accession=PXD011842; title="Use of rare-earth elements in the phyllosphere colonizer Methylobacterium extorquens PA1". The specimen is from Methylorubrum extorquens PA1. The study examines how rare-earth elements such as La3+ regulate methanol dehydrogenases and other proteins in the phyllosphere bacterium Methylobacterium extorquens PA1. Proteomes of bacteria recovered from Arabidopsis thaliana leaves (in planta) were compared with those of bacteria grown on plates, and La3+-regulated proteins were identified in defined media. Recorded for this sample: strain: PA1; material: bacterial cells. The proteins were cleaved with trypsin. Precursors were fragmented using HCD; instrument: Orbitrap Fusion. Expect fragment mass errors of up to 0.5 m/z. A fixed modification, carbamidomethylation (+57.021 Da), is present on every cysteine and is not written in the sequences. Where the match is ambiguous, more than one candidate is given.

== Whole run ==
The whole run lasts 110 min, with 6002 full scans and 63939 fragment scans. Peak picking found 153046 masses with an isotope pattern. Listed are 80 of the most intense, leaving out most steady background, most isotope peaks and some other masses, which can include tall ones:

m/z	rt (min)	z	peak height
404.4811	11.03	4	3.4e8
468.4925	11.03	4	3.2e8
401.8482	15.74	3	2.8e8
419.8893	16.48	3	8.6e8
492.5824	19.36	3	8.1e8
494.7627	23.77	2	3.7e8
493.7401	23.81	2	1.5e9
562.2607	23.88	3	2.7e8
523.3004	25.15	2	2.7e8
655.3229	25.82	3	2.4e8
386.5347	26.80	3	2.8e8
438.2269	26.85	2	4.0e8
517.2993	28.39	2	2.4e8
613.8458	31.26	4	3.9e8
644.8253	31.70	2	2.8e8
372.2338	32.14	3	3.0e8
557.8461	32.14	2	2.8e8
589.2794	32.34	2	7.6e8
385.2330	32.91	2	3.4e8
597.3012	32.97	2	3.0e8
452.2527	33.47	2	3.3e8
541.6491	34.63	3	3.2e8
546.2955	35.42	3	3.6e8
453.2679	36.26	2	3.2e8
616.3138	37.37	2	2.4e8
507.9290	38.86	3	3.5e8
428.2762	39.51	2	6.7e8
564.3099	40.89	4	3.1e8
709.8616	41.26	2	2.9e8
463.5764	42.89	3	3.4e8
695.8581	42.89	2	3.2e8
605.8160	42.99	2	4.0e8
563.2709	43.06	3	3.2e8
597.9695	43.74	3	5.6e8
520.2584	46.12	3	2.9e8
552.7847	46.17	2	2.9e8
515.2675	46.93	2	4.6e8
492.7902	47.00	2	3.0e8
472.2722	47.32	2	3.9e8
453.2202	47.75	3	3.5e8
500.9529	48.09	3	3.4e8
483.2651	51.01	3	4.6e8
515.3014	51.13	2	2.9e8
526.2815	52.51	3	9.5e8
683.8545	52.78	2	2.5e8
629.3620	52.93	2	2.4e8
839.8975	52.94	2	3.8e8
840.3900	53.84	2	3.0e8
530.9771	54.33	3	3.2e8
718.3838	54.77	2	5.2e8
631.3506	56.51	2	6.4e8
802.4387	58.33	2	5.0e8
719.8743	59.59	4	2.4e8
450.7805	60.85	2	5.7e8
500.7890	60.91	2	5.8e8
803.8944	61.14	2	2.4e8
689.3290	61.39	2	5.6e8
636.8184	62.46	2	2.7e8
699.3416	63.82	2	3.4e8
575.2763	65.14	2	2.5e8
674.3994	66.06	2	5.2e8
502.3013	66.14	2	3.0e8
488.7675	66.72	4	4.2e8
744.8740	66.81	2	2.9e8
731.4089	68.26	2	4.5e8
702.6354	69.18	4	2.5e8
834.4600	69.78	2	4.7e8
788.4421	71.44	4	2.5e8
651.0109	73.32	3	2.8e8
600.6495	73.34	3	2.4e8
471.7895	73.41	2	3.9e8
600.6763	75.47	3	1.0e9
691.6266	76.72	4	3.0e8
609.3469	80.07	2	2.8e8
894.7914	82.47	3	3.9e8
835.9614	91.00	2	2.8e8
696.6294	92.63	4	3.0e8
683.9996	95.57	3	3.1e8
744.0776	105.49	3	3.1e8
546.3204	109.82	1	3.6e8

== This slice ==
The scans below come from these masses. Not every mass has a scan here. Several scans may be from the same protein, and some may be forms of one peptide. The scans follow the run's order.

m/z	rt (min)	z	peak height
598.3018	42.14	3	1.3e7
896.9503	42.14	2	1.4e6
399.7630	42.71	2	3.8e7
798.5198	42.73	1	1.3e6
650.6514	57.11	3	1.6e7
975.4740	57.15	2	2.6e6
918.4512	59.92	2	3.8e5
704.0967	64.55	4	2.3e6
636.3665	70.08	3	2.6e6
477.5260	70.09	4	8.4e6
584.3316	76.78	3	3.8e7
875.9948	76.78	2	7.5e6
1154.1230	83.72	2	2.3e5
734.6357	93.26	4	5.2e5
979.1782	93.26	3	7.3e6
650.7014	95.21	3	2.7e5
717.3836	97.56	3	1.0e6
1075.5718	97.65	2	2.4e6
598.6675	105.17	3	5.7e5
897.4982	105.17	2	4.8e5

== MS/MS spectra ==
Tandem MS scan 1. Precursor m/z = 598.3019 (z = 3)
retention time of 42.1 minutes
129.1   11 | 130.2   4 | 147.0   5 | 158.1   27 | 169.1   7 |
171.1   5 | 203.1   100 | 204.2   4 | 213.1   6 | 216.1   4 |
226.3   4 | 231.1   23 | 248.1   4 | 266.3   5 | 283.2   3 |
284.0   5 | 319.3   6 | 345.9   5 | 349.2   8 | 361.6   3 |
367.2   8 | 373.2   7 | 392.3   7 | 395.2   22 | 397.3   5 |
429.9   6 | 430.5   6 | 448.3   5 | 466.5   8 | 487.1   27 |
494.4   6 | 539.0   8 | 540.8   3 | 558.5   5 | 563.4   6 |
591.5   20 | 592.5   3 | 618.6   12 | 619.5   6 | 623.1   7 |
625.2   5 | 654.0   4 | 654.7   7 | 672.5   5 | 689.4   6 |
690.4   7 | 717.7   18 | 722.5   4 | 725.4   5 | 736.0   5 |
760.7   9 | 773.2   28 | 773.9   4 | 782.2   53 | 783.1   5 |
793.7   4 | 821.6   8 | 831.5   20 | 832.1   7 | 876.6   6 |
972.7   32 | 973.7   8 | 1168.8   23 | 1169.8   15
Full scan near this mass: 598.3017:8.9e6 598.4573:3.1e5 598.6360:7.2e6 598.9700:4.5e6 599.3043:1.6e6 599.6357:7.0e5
What each peak is: {"y16^2+": 782.2, "y10": 972.7, "y16-18^2+": 773.2, "y10^2+": 487.1, "y12": 1168.8, "y17^2+": 831.5, "y15^2+": 717.7, "y12 isotope": 1169.8, "y6": 618.6, "y8": 760.7, "y10 isotope": 973.7, "b8": 821.6, "y6 isotope": 619.5, "b7": 722.5}
ID: MVEAGHPVPDAAGIEATK
Confidence in the match: 99%
Source protein: Glycerate kinase (KEC54_15440, A0AAX3WA75, Methylorubrum extorquens)

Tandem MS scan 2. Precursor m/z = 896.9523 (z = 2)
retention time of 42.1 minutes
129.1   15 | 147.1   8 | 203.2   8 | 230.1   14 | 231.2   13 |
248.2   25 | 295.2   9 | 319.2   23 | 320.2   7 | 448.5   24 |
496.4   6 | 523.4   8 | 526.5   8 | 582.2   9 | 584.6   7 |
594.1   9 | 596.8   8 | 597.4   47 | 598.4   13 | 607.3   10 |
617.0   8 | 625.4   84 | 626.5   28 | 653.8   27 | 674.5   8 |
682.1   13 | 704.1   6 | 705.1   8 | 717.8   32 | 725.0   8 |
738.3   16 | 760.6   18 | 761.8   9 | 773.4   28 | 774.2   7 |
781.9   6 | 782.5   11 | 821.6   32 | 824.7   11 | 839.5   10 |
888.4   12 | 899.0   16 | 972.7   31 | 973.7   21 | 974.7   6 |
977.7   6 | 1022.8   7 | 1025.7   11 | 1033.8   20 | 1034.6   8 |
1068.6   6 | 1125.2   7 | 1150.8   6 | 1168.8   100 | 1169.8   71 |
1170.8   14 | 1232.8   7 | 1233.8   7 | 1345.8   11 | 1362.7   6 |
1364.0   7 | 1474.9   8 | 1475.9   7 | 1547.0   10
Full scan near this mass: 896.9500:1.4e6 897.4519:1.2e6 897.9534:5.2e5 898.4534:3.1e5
Same neutral mass as scan 1, in a different charge state and at about the same time. Shared peaks include that scan's b8, y8, y10, y12 and y15^2+.
What each peak is: {"y12": 1168.8, "b6": 625.4, "y12 isotope": 1169.8, "a6": 597.4, "b8": 821.6, "y15^2+": 717.8, "y10": 972.7, "b6 isotope": 626.5, "y13^2+": 653.8, "y2": 248.2, "y4": 448.5, "y3": 319.2, "y10 isotope": 973.7, "b10": 1033.8, "y8": 760.6, "y1-18": 129.1, "y14^2+": 682.1, "p-18^2+": 888.4, "b14": 1345.8, "b6-18": 607.3, "y8 isotope": 761.8, "a2": 203.2, "y1": 147.1, "b13^2+": 617.0, "b15": 1474.9, "b10 isotope": 1034.6, "b15 isotope": 1475.9, "b13": 1232.8, "y12-18": 1150.8, "y14": 1362.7}
ID: MVEAGHPVPDAAGIEATK
Confidence in the match: 99%
Source protein: Glycerate kinase (KEC54_15440, A0AAX3WA75, Methylorubrum extorquens)

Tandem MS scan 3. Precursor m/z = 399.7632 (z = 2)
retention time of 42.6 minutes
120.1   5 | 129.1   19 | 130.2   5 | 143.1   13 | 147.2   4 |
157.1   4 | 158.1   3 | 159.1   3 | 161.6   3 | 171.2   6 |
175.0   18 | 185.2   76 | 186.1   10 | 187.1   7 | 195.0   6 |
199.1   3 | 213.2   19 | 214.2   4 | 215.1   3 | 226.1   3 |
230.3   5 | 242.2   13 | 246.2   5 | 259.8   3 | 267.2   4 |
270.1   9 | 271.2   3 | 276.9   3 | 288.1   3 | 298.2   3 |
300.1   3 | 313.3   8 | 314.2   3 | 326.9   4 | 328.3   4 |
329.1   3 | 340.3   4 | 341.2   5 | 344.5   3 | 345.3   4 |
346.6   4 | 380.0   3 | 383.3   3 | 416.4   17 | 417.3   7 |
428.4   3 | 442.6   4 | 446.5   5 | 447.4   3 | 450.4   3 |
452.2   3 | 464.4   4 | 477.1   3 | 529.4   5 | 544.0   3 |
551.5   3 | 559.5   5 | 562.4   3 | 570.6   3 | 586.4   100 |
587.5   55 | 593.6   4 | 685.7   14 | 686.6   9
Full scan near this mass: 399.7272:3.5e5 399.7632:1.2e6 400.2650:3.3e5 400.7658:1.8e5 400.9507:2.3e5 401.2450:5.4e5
What each peak is: {"y6": 586.4, "a2": 185.2, "b2": 213.2, "y1": 175.0, "y4": 416.4, "y7": 685.7, "a3": 242.2, "b3": 270.1, "y4 isotope": 417.3, "y5": 529.4, "y2": 246.2, "y3-17": 328.3, "y3": 345.3, "b4": 383.3}
ID: IVGLAVAR
Confidence in the match: 99%
Source protein: Glycerate kinase (KEC54_15440, A0AAX3WA75, Methylorubrum extorquens)

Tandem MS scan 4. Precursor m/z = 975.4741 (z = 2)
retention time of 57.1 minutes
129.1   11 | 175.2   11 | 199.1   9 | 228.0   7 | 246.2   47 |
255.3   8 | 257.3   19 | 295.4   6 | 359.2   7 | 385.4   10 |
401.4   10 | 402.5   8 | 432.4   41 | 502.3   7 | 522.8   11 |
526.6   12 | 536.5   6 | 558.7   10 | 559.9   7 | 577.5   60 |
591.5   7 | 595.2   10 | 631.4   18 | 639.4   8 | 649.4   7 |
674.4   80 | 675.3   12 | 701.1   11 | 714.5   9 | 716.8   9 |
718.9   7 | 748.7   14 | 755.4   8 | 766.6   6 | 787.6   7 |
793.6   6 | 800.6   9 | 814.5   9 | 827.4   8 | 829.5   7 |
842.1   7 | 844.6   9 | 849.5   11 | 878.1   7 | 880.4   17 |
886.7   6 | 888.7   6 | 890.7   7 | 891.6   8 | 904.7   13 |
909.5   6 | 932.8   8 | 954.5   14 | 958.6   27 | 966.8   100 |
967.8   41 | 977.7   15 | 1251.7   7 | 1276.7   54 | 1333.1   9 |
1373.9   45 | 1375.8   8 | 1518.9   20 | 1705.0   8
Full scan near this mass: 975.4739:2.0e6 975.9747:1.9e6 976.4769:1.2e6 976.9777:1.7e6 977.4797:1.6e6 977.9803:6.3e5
What each peak is: {"p-18^2+": 966.8, "y6 or b6": 674.4, "b5": 577.5, "y12": 1276.7, "y2": 246.2, "y13": 1373.9, "y4": 432.4, "b14": 1518.9, "a3": 257.3, "b8": 904.7, "y1": 175.2, "b7-18": 755.4}
ID: RAGYEPVMLGSDLEGEAR
Confidence in the match: 90%
Source protein: Glycerate kinase (KEC54_15440, A0AAX3WA75, Methylorubrum extorquens)

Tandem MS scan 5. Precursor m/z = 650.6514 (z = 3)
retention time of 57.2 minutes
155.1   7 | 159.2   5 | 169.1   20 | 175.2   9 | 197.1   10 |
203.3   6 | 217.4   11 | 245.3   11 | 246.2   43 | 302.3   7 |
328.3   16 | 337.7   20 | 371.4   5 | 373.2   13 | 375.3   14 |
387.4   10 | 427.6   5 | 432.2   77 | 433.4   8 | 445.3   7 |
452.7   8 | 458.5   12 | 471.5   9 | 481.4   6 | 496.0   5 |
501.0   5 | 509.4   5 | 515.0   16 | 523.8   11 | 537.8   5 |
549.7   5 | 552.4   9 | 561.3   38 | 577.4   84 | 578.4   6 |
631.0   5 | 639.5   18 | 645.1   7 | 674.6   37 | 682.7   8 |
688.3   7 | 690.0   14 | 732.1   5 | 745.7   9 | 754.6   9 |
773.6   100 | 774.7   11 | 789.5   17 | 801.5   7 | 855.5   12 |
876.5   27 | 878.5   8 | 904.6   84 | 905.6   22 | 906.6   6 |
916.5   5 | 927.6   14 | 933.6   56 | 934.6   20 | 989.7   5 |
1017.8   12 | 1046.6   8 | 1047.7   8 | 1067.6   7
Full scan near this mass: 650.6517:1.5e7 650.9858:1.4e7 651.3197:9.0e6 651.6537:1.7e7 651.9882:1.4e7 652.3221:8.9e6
The same neutral mass as scan 4, at another charge and at about the same time. Shared peaks include scan 4's b5, b8, y1, y2 and y4.
What each peak is: {"b7": 773.6, "b8": 904.6, "b5": 577.4, "y4": 432.2, "y9": 933.6, "y2": 246.2, "y5": 561.3, "y6 or b6": 674.6, "y8": 876.5, "b8 isotope": 905.6, "b6^2+ or y6^2+": 337.7, "y9 isotope": 934.6, "y7": 789.5, "y10-18^2+": 515.0, "y3": 375.3, "b9": 1017.8, "y9-18^2+": 458.5, "b7 isotope": 774.7, "y10^2+": 523.8, "b7^2+": 387.4, "y1": 175.2, "y4 isotope": 433.4, "y10": 1046.6, "p-18^3+": 645.1, "b5 isotope": 578.4, "b9^2+": 509.4}
ID: RAGYEPVMLGSDLEGEAR
Confidence in the match: 99%
Source protein: Glycerate kinase (KEC54_15440, A0AAX3WA75, Methylorubrum extorquens)

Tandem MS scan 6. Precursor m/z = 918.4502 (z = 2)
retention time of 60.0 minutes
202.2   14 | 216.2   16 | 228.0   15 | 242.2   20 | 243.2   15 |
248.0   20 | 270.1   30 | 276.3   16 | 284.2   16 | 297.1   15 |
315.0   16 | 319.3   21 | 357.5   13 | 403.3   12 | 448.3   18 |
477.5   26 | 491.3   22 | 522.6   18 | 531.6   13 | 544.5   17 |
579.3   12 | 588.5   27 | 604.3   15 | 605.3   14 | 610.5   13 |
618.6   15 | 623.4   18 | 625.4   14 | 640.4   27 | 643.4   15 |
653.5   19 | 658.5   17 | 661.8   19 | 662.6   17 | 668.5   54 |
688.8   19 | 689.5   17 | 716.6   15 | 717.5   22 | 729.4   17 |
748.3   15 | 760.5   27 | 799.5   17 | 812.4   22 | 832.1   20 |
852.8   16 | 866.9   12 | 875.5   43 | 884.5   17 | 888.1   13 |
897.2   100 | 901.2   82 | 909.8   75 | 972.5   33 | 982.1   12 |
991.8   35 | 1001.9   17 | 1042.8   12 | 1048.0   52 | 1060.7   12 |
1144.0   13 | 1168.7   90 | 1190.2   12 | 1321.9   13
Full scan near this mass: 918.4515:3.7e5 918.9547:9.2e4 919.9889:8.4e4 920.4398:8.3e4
Compared with scan 2, this peptide measures about 43.00 Da heavier. Shared peaks include scan 2's y3, y4, y8, y10, y12, y13^2+ and y15^2+. Moved by the same mass: that scan's b6 to 668.5.
What each peak is: {"y12": 1168.7, "p-18^2+": 909.8, "b6": 668.5, "y9": 875.5, "y10": 972.5, "a6": 640.4, "y8": 760.5, "y15^2+": 717.5, "y3": 319.3, "y13^2+": 653.5, "y4": 448.3, "y7": 689.5, "y6": 618.6, "b3": 403.3}
ID: [+43.0058]-MVEAGHPVPDAAGIEATK
Confidence in the match: 65%
Source protein: Glycerate kinase (KEC54_15440, A0AAX3WA75, Methylorubrum extorquens), if the peptide is right

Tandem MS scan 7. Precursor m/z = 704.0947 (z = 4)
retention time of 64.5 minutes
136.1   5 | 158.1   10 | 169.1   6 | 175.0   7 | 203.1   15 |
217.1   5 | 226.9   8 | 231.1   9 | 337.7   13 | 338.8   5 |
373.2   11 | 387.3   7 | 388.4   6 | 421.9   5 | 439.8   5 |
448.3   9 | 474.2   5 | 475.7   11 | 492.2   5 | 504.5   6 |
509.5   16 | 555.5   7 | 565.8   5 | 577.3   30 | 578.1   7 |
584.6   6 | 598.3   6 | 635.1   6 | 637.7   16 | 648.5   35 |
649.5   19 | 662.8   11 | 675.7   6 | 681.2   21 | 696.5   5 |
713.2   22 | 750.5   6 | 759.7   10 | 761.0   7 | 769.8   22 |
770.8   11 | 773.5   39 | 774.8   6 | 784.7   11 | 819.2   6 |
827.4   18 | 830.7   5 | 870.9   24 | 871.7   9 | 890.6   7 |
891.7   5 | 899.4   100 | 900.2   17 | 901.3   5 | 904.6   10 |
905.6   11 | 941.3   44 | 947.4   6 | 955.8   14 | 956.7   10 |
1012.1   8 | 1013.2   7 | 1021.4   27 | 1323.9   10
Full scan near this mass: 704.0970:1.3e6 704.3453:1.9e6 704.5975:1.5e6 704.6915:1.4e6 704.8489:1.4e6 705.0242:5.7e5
Against scan 5, the neutral mass is about 863.42 Da heavier. The peaks in common include scan 5's b5, b7, b7^2+, b8 and b9^2+. Shifted by that mass, divided by the ion's charge: that scan's y10^2+ to 955.8 (y18^2+ here).
What each peak is: {"y17^2+": 899.4, "b7": 773.5, "y12^2+": 648.5, "b5": 577.3, "y19^2+ or y9-17": 1021.4, "y16^2+": 870.9, "y14^2+": 769.8, "y13^2+": 713.2, "y19^3+": 681.2, "y18^3+": 637.7, "b9^2+": 509.5, "y18^2+": 955.8, "b6^2+": 337.7, "y13^3+": 475.7, "b8": 904.6, "y1-17": 158.1, "b4": 448.3, "y19-18^2+": 1012.1, "y10^2+": 555.5, "b7^2+": 387.3, "b5 isotope": 578.1, "immonium Y": 136.1}
ID: RAGYEPVMLGSDLEGEAREVAAEHAR
Confidence in the match: 90%
Source protein: Glycerate kinase (KEC54_15440, A0AAX3WA75, Methylorubrum extorquens)

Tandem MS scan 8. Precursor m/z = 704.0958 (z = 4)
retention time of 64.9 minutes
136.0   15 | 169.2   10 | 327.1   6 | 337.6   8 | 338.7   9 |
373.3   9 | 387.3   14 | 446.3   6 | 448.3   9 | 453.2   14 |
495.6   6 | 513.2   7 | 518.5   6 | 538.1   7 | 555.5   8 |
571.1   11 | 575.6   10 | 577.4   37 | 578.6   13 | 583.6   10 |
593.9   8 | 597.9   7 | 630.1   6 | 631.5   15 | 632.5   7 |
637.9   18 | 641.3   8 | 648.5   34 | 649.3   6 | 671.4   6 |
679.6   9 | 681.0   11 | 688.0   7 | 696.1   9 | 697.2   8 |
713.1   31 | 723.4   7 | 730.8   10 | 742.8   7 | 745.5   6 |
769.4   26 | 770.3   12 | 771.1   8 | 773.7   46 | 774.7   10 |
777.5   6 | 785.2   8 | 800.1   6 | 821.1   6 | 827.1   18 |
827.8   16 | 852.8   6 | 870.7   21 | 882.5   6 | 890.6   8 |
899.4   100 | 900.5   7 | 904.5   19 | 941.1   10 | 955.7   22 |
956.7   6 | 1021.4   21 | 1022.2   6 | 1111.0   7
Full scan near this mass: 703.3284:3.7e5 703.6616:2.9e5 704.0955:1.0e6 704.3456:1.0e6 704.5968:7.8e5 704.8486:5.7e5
The same precursor as scan 7 and at about the same time. The peaks in common include that scan's b7^2+, b8, y10^2+, y12^2+, y13^2+, y14^2+, y16^2+ and y18^2+.
What each peak is: {"b7": 773.7, "b5": 577.4, "y12^2+": 648.5, "y13^2+": 713.1, "y14^2+": 769.4, "y18^2+": 955.7, "y16^2+": 870.7, "y19^2+": 1021.4, "b8": 904.5, "y15^2+": 827.1, "immonium Y": 136.0, "b7^2+": 387.3, "b5 isotope": 578.6, "b7 isotope": 774.7, "b4": 448.3, "y10^2+": 555.5, "b10^2+": 538.1, "y8": 882.5, "a7": 745.5}
ID: RAGYEPVMLGSDLEGEAREVAAEHAR
Confidence in the match: 99%
Source protein: Glycerate kinase (KEC54_15440, A0AAX3WA75, Methylorubrum extorquens)

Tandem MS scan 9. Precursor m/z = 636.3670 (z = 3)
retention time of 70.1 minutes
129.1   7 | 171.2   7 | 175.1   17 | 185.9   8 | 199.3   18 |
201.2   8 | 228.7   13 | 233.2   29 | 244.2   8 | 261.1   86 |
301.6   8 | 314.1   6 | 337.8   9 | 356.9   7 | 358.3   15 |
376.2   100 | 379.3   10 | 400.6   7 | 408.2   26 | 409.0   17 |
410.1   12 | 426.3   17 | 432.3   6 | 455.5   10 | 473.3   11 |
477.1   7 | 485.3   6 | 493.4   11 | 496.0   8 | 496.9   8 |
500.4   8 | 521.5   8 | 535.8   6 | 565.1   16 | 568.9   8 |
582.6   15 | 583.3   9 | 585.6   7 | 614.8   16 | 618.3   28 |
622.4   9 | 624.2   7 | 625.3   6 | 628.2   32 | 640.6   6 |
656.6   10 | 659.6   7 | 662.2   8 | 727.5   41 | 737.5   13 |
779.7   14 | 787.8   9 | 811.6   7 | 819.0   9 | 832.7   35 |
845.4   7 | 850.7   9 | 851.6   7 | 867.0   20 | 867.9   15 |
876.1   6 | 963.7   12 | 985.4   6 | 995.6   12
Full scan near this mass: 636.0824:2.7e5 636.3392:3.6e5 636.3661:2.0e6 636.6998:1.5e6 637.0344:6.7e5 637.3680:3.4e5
What each peak is: {"y14^2+": 727.5, "b12^2+": 618.3, "b17^2+": 867.0, "a2": 199.3, "y1": 175.1, "y11^2+": 565.1, "b11^2+": 582.6, "b7": 779.7, "b9": 963.7, "y4": 473.3, "y12^2+": 622.4, "b8": 850.7}
ID: IIARPIDALEAAAEAARR
Confidence in the match: 99%
Source protein: Glycerate kinase (KEC54_15440, A0AAX3WA75, Methylorubrum extorquens)

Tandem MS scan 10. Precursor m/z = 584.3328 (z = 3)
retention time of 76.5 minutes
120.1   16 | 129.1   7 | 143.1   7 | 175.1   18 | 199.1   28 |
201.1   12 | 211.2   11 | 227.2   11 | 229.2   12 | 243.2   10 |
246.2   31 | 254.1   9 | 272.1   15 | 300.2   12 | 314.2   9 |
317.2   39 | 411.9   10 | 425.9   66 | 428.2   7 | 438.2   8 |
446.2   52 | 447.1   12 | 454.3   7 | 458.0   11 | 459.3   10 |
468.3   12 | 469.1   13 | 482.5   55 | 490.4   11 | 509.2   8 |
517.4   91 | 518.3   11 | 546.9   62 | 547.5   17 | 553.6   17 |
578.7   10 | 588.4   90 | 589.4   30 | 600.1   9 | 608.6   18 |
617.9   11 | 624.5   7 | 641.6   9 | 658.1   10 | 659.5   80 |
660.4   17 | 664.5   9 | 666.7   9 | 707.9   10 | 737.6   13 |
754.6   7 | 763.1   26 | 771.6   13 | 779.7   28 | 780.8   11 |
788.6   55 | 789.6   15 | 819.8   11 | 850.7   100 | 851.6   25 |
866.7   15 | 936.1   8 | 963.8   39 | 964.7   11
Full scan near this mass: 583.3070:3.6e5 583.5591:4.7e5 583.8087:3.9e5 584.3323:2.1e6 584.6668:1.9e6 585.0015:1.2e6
Against scan 9, the neutral mass is about 156.10 Da lighter. Recurring here: that scan's b7, b8, b9, b12^2+ and y1. Moved by the same mass: scan 9's y4 to 317.2 (y3 here).
What each peak is: {"b8": 850.7, "y5": 517.4, "y6": 588.4, "y7": 659.5, "b8^2+": 425.9, "b10^2+ or y16^3+": 546.9, "b9^2+": 482.5, "y8": 788.6, "y4": 446.2, "b9": 963.8, "y3": 317.2, "y2": 246.2, "y6 isotope": 589.4, "b7": 779.7, "y15^2+": 763.1, "b8 isotope": 851.6, "y1": 175.1, "y7 isotope": 660.4, "y8 isotope": 789.6, "y3-17": 300.2, "y4 isotope": 447.1, "y2-17": 229.2, "b2": 227.2, "y16^2+": 819.8, "b12^2+": 617.9, "y5 isotope": 518.3, "b9 isotope": 964.7, "b7 isotope": 780.8, "p-18^3+": 578.7, "b6": 664.5, "y4-18": 428.2, "b4": 454.3}
ID: IIARPIDALEAAAEAAR
Confidence in the match: 99%
Source protein: Glycerate kinase (KEC54_15440, A0AAX3WA75, Methylorubrum extorquens)

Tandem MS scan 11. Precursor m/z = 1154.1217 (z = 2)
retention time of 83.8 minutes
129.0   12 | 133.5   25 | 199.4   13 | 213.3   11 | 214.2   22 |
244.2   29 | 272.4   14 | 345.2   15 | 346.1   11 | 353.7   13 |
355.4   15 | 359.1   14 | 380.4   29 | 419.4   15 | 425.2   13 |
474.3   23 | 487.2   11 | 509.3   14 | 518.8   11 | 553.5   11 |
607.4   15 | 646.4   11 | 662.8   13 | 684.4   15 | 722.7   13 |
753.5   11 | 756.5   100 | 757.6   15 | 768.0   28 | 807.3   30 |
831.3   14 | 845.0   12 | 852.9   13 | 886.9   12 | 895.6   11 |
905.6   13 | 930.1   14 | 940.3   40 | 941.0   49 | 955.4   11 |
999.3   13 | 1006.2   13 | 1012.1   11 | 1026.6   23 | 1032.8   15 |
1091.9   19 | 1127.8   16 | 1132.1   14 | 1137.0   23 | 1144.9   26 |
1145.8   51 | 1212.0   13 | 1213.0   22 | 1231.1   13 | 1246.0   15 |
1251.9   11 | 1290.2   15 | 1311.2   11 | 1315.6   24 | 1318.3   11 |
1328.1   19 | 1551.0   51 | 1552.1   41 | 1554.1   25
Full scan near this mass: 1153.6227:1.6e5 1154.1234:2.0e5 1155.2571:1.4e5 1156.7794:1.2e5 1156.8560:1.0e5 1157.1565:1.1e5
What each peak is: {"y7": 756.5, "b15": 1551.0, "b15 isotope": 1552.1, "y2": 244.2, "p-18^2+": 1144.9, "y15": 1554.1, "y4": 474.3, "b2": 214.2, "y7 isotope": 757.6, "b6-17": 607.4, "y3": 345.2, "b5-18": 509.3, "a1 or y1-18": 129.0, "b7": 753.5}
ID: RGISLPESALALLNDPANETPK with an M+1 precursor
Confidence in the match: 55%
Source protein: Glycerate kinase (KEC54_15440, A0AAX3WA75, Methylorubrum extorquens), if the peptide is right

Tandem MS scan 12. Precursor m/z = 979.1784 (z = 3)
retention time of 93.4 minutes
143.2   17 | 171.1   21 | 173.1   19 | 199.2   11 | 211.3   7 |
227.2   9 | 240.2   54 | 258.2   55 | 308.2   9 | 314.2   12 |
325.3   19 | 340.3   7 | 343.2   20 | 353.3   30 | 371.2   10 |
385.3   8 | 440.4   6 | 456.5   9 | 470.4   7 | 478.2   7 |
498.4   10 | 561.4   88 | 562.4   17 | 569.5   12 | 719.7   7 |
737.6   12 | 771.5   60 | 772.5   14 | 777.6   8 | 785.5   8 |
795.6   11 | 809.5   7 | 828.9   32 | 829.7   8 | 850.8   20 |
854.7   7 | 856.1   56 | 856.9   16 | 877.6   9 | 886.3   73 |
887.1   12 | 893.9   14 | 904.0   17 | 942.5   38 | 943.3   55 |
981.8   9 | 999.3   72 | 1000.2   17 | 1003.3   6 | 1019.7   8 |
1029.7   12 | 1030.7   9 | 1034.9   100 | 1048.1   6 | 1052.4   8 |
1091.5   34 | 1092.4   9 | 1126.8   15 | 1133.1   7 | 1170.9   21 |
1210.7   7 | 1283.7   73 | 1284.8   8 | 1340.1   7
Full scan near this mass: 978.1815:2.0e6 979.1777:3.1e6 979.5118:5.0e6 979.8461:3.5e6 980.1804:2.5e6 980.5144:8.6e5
What each peak is: {"y20^2+": 1034.9, "y5": 561.4, "y17^2+": 886.3, "y19^2+": 999.3, "y15^2+": 771.5, "y25^3+": 856.1, "b3": 258.2, "b3-18": 240.2, "y18^2+": 942.5, "y21^2+": 1091.5, "y16^2+": 828.9, "b4-18": 353.3, "b2": 171.1, "a2": 143.2, "y5 isotope": 562.4, "y22^2+": 1126.8, "b15-18^2+ or b8-18": 737.6, "y10": 1029.7, "b4": 371.2, "y10 isotope": 1030.7, "b11": 1052.4, "b10^2+": 470.4, "y26^2+": 1340.1, "a5": 440.4}
ID: GISLPESALALLNDPANETPKAGDPAFAR
Confidence in the match: 90%
Source protein: Glycerate kinase (KEC54_15440, A0AAX3WA75, Methylorubrum extorquens)

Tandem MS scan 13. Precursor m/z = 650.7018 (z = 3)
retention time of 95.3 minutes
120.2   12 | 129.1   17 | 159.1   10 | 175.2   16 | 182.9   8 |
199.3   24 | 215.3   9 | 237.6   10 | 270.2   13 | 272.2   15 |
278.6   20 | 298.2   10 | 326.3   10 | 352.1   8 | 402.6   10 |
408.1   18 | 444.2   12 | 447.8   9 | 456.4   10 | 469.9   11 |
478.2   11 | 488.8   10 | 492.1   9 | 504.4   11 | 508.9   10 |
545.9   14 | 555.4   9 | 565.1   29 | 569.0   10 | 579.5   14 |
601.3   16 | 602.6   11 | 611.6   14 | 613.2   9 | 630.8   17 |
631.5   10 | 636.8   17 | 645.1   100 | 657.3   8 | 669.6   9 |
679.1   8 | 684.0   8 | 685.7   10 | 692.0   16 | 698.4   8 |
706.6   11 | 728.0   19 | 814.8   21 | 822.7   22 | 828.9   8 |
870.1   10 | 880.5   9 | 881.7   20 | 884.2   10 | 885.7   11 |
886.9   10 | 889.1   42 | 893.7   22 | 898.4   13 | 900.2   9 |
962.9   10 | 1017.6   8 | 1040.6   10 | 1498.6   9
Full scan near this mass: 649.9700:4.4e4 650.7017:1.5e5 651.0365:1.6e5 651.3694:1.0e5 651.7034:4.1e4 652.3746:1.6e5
Against scan 9, this peptide measures about 43.00 Da heavier. The peaks in common include scan 9's y1 and y11^2+. Moved by the same mass: that scan's b7 to 822.7, b8 to 893.7.
What each peak is: {"p-18^3+": 645.1, "y11^2+": 565.1, "b7": 822.7, "b8": 893.7, "a1": 129.1, "y1": 175.2, "b2": 270.2, "y5": 602.6, "y4-17": 456.4, "y4^2+": 237.6, "y13^2+": 679.1}
ID: [+43.0058]-IIARPIDALEAAAEAARR
Confidence in the match: 75%
Source protein: Glycerate kinase (KEC54_15440, A0AAX3WA75, Methylorubrum extorquens), if the peptide is right

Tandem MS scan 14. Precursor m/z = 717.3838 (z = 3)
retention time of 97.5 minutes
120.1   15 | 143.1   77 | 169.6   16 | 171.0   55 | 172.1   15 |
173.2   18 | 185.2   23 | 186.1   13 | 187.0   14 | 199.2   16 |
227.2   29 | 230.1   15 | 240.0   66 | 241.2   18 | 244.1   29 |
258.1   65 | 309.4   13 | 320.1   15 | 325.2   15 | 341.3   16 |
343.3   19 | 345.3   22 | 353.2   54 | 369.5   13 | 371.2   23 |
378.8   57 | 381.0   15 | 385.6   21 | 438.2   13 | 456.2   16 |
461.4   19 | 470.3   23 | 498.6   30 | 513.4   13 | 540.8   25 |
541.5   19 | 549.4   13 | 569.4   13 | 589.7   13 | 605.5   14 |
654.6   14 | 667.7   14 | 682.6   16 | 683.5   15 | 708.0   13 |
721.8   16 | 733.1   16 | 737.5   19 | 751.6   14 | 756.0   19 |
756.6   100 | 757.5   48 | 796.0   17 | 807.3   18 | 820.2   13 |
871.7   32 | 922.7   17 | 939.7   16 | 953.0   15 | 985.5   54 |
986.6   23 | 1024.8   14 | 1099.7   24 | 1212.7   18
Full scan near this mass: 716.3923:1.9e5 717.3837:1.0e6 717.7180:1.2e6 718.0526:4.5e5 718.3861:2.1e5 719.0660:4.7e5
Relative to scan 12, the neutral mass is about 785.38 Da lighter. The peaks in common include scan 12's b2, b3, b4 and b10^2+. Shifted by that mass, divided by the ion's charge: that scan's y10 to 244.1 (y2 here), y15^2+ to 378.8 (y7^2+ here).
What each peak is: {"y7": 756.6, "a2": 143.1, "b3-18": 240.0, "b3": 258.1, "y7^2+": 378.8, "b2": 171.0, "y9": 985.5, "b4-18": 353.2, "y7 isotope": 757.5, "y8": 871.7, "y2": 244.1, "y2-17": 227.2, "y9 isotope": 986.6, "b4": 371.2, "b10^2+": 470.3, "y3": 345.3, "b8-18 or b15-18^2+": 737.5, "b10-18^2+": 461.4, "y3^2+": 173.2, "y4-18": 456.2, "b10": 939.7, "a3": 230.1, "a6": 569.4}
ID: GISLPESALALLNDPANETPK
Confidence in the match: 99%
Source protein: Glycerate kinase (KEC54_15440, A0AAX3WA75, Methylorubrum extorquens)

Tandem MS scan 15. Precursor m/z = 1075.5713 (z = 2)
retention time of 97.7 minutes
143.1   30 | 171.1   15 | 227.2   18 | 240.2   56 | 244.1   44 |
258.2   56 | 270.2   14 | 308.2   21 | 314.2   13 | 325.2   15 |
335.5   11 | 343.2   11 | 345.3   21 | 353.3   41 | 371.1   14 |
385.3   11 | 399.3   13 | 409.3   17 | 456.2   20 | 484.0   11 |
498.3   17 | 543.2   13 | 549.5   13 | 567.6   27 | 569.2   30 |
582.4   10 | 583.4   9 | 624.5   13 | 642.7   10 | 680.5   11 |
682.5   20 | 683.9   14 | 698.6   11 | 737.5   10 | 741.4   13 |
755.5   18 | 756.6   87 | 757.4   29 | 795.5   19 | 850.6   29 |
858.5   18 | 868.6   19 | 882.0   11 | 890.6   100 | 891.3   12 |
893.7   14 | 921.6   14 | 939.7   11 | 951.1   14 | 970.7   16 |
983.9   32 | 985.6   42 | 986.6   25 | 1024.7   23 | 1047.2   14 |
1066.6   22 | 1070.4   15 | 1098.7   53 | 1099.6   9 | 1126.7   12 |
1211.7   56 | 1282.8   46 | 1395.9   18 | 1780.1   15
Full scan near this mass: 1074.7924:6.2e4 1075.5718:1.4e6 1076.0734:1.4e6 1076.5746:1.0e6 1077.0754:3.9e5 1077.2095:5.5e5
The same neutral mass as scan 14, in a different charge state and at about the same time. Shared peaks include that scan's b2, b3, b10, y2, y3, y7 and y9.
What each peak is: {"y17^2+": 890.6, "y7": 756.6, "b3": 258.2, "b3-18": 240.2, "y11": 1211.7, "y10": 1098.7, "y12": 1282.8, "y2": 244.1, "y9": 985.6, "b4-18": 353.3, "a2": 143.1, "b9-18": 850.6, "y7 isotope": 757.4, "y9 isotope": 986.6, "a11": 1024.7, "p-18^2+": 1066.6, "y3": 345.3, "b9": 868.6, "y2-17": 227.2, "b8": 755.5, "y13": 1395.9, "b2": 171.1, "y17": 1780.1, "b10-18": 921.6, "y20^2+": 1047.2, "y13^2+": 698.6, "b10": 939.7, "b8-18": 737.5, "y10 isotope": 1099.6}
ID: GISLPESALALLNDPANETPK
Confidence in the match: 99%
Source protein: Glycerate kinase (KEC54_15440, A0AAX3WA75, Methylorubrum extorquens)

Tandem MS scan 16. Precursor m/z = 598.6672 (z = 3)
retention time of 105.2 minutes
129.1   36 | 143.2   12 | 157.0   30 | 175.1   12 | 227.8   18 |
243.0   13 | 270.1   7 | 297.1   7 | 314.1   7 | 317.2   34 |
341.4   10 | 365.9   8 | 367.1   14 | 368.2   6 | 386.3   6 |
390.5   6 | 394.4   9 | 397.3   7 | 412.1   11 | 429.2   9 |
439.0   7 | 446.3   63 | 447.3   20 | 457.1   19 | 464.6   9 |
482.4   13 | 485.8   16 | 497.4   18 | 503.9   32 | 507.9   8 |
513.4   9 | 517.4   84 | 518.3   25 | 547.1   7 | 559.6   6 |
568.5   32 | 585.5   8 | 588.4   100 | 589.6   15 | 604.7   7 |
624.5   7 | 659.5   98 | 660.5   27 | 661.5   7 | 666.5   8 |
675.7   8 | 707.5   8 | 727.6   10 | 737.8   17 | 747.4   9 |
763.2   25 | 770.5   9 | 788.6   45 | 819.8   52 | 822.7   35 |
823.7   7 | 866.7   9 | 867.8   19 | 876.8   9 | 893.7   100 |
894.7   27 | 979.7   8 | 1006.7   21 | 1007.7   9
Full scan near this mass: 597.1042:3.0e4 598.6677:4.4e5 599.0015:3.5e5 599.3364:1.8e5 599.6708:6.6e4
Against scan 10, this peptide measures about 43.00 Da heavier. Recurring here: scan 10's y3, y4, y5, y6, y7, y8, y15^2+ and y16^2+. Shifted by that mass: scan 10's b2 to 270.1, b4 to 497.4, b6 to 707.5, b7 to 822.7, b8 to 893.7.
What each peak is: {"b8": 893.7, "y6": 588.4, "y7": 659.5, "y5": 517.4, "y4": 446.3, "y16^2+": 819.8, "y8": 788.6, "a1": 129.1, "b7": 822.7, "y3": 317.2, "b10^2+": 568.5, "b9^2+": 503.9, "y7 isotope": 660.5, "b8 isotope": 894.7, "y15^2+": 763.2, "y5 isotope": 518.3, "b9": 1006.7, "b4": 497.4, "y6 isotope": 589.6, "y1": 175.1, "b7^2+": 412.1, "y14^2+": 727.6, "b3": 341.4, "y8-18": 770.5, "b9 isotope": 1007.7, "b6": 707.5, "b7 isotope": 823.7, "b2": 270.1, "y16^3+": 547.1, "b10-18^2+": 559.6}
ID: [+43.0058]-IIARPIDALEAAAEAAR
Confidence in the match: 85%
Source protein: Glycerate kinase (KEC54_15440, A0AAX3WA75, Methylorubrum extorquens)

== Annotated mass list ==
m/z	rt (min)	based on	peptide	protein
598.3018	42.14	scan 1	MVEAGHPVPDAAGIEATK	Glycerate kinase (A0AAX3WA75)
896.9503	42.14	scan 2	MVEAGHPVPDAAGIEATK	Glycerate kinase (A0AAX3WA75)
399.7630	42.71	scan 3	IVGLAVAR	Glycerate kinase (A0AAX3WA75)
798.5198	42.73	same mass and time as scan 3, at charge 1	IVGLAVAR	Glycerate kinase (A0AAX3WA75)
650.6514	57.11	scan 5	RAGYEPVMLGSDLEGEAR	Glycerate kinase (A0AAX3WA75)
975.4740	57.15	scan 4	RAGYEPVMLGSDLEGEAR	Glycerate kinase (A0AAX3WA75)
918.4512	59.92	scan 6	[+43.0058]-MVEAGHPVPDAAGIEATK (uncertain)	Glycerate kinase (A0AAX3WA75), if the peptide is right
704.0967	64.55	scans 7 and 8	RAGYEPVMLGSDLEGEAREVAAEHAR	Glycerate kinase (A0AAX3WA75)
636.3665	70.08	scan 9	IIARPIDALEAAAEAARR	Glycerate kinase (A0AAX3WA75)
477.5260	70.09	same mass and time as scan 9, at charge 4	IIARPIDALEAAAEAARR	Glycerate kinase (A0AAX3WA75)
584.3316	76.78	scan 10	IIARPIDALEAAAEAAR	Glycerate kinase (A0AAX3WA75)
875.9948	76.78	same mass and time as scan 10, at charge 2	IIARPIDALEAAAEAAR	Glycerate kinase (A0AAX3WA75)
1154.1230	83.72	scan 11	RGISLPESALALLNDPANETPK with an M+1 precursor (uncertain)	Glycerate kinase (A0AAX3WA75), if the peptide is right
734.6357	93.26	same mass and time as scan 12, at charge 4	GISLPESALALLNDPANETPKAGDPAFAR	Glycerate kinase (A0AAX3WA75)
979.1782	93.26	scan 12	GISLPESALALLNDPANETPKAGDPAFAR	Glycerate kinase (A0AAX3WA75)
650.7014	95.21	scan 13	[+43.0058]-IIARPIDALEAAAEAARR (uncertain)	Glycerate kinase (A0AAX3WA75), if the peptide is right
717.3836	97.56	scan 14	GISLPESALALLNDPANETPK	Glycerate kinase (A0AAX3WA75)
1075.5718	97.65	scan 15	GISLPESALALLNDPANETPK	Glycerate kinase (A0AAX3WA75)
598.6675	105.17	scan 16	[+43.0058]-IIARPIDALEAAAEAAR	Glycerate kinase (A0AAX3WA75)
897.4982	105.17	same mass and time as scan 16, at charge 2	[+43.0058]-IIARPIDALEAAAEAAR	Glycerate kinase (A0AAX3WA75)

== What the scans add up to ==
- Scans 1, 2, 3, 4, 5, 7, 8, 9, 10, 12, 14, 15 and 16: 8 peptides of Glycerate kinase (KEC54_15440, A0AAX3WA75, Methylorubrum extorquens). These scans cover residues 78-85, 97-114, 234-262 and 267-309 of its 437 residues. Scans 6, 11 and 13 may belong here too.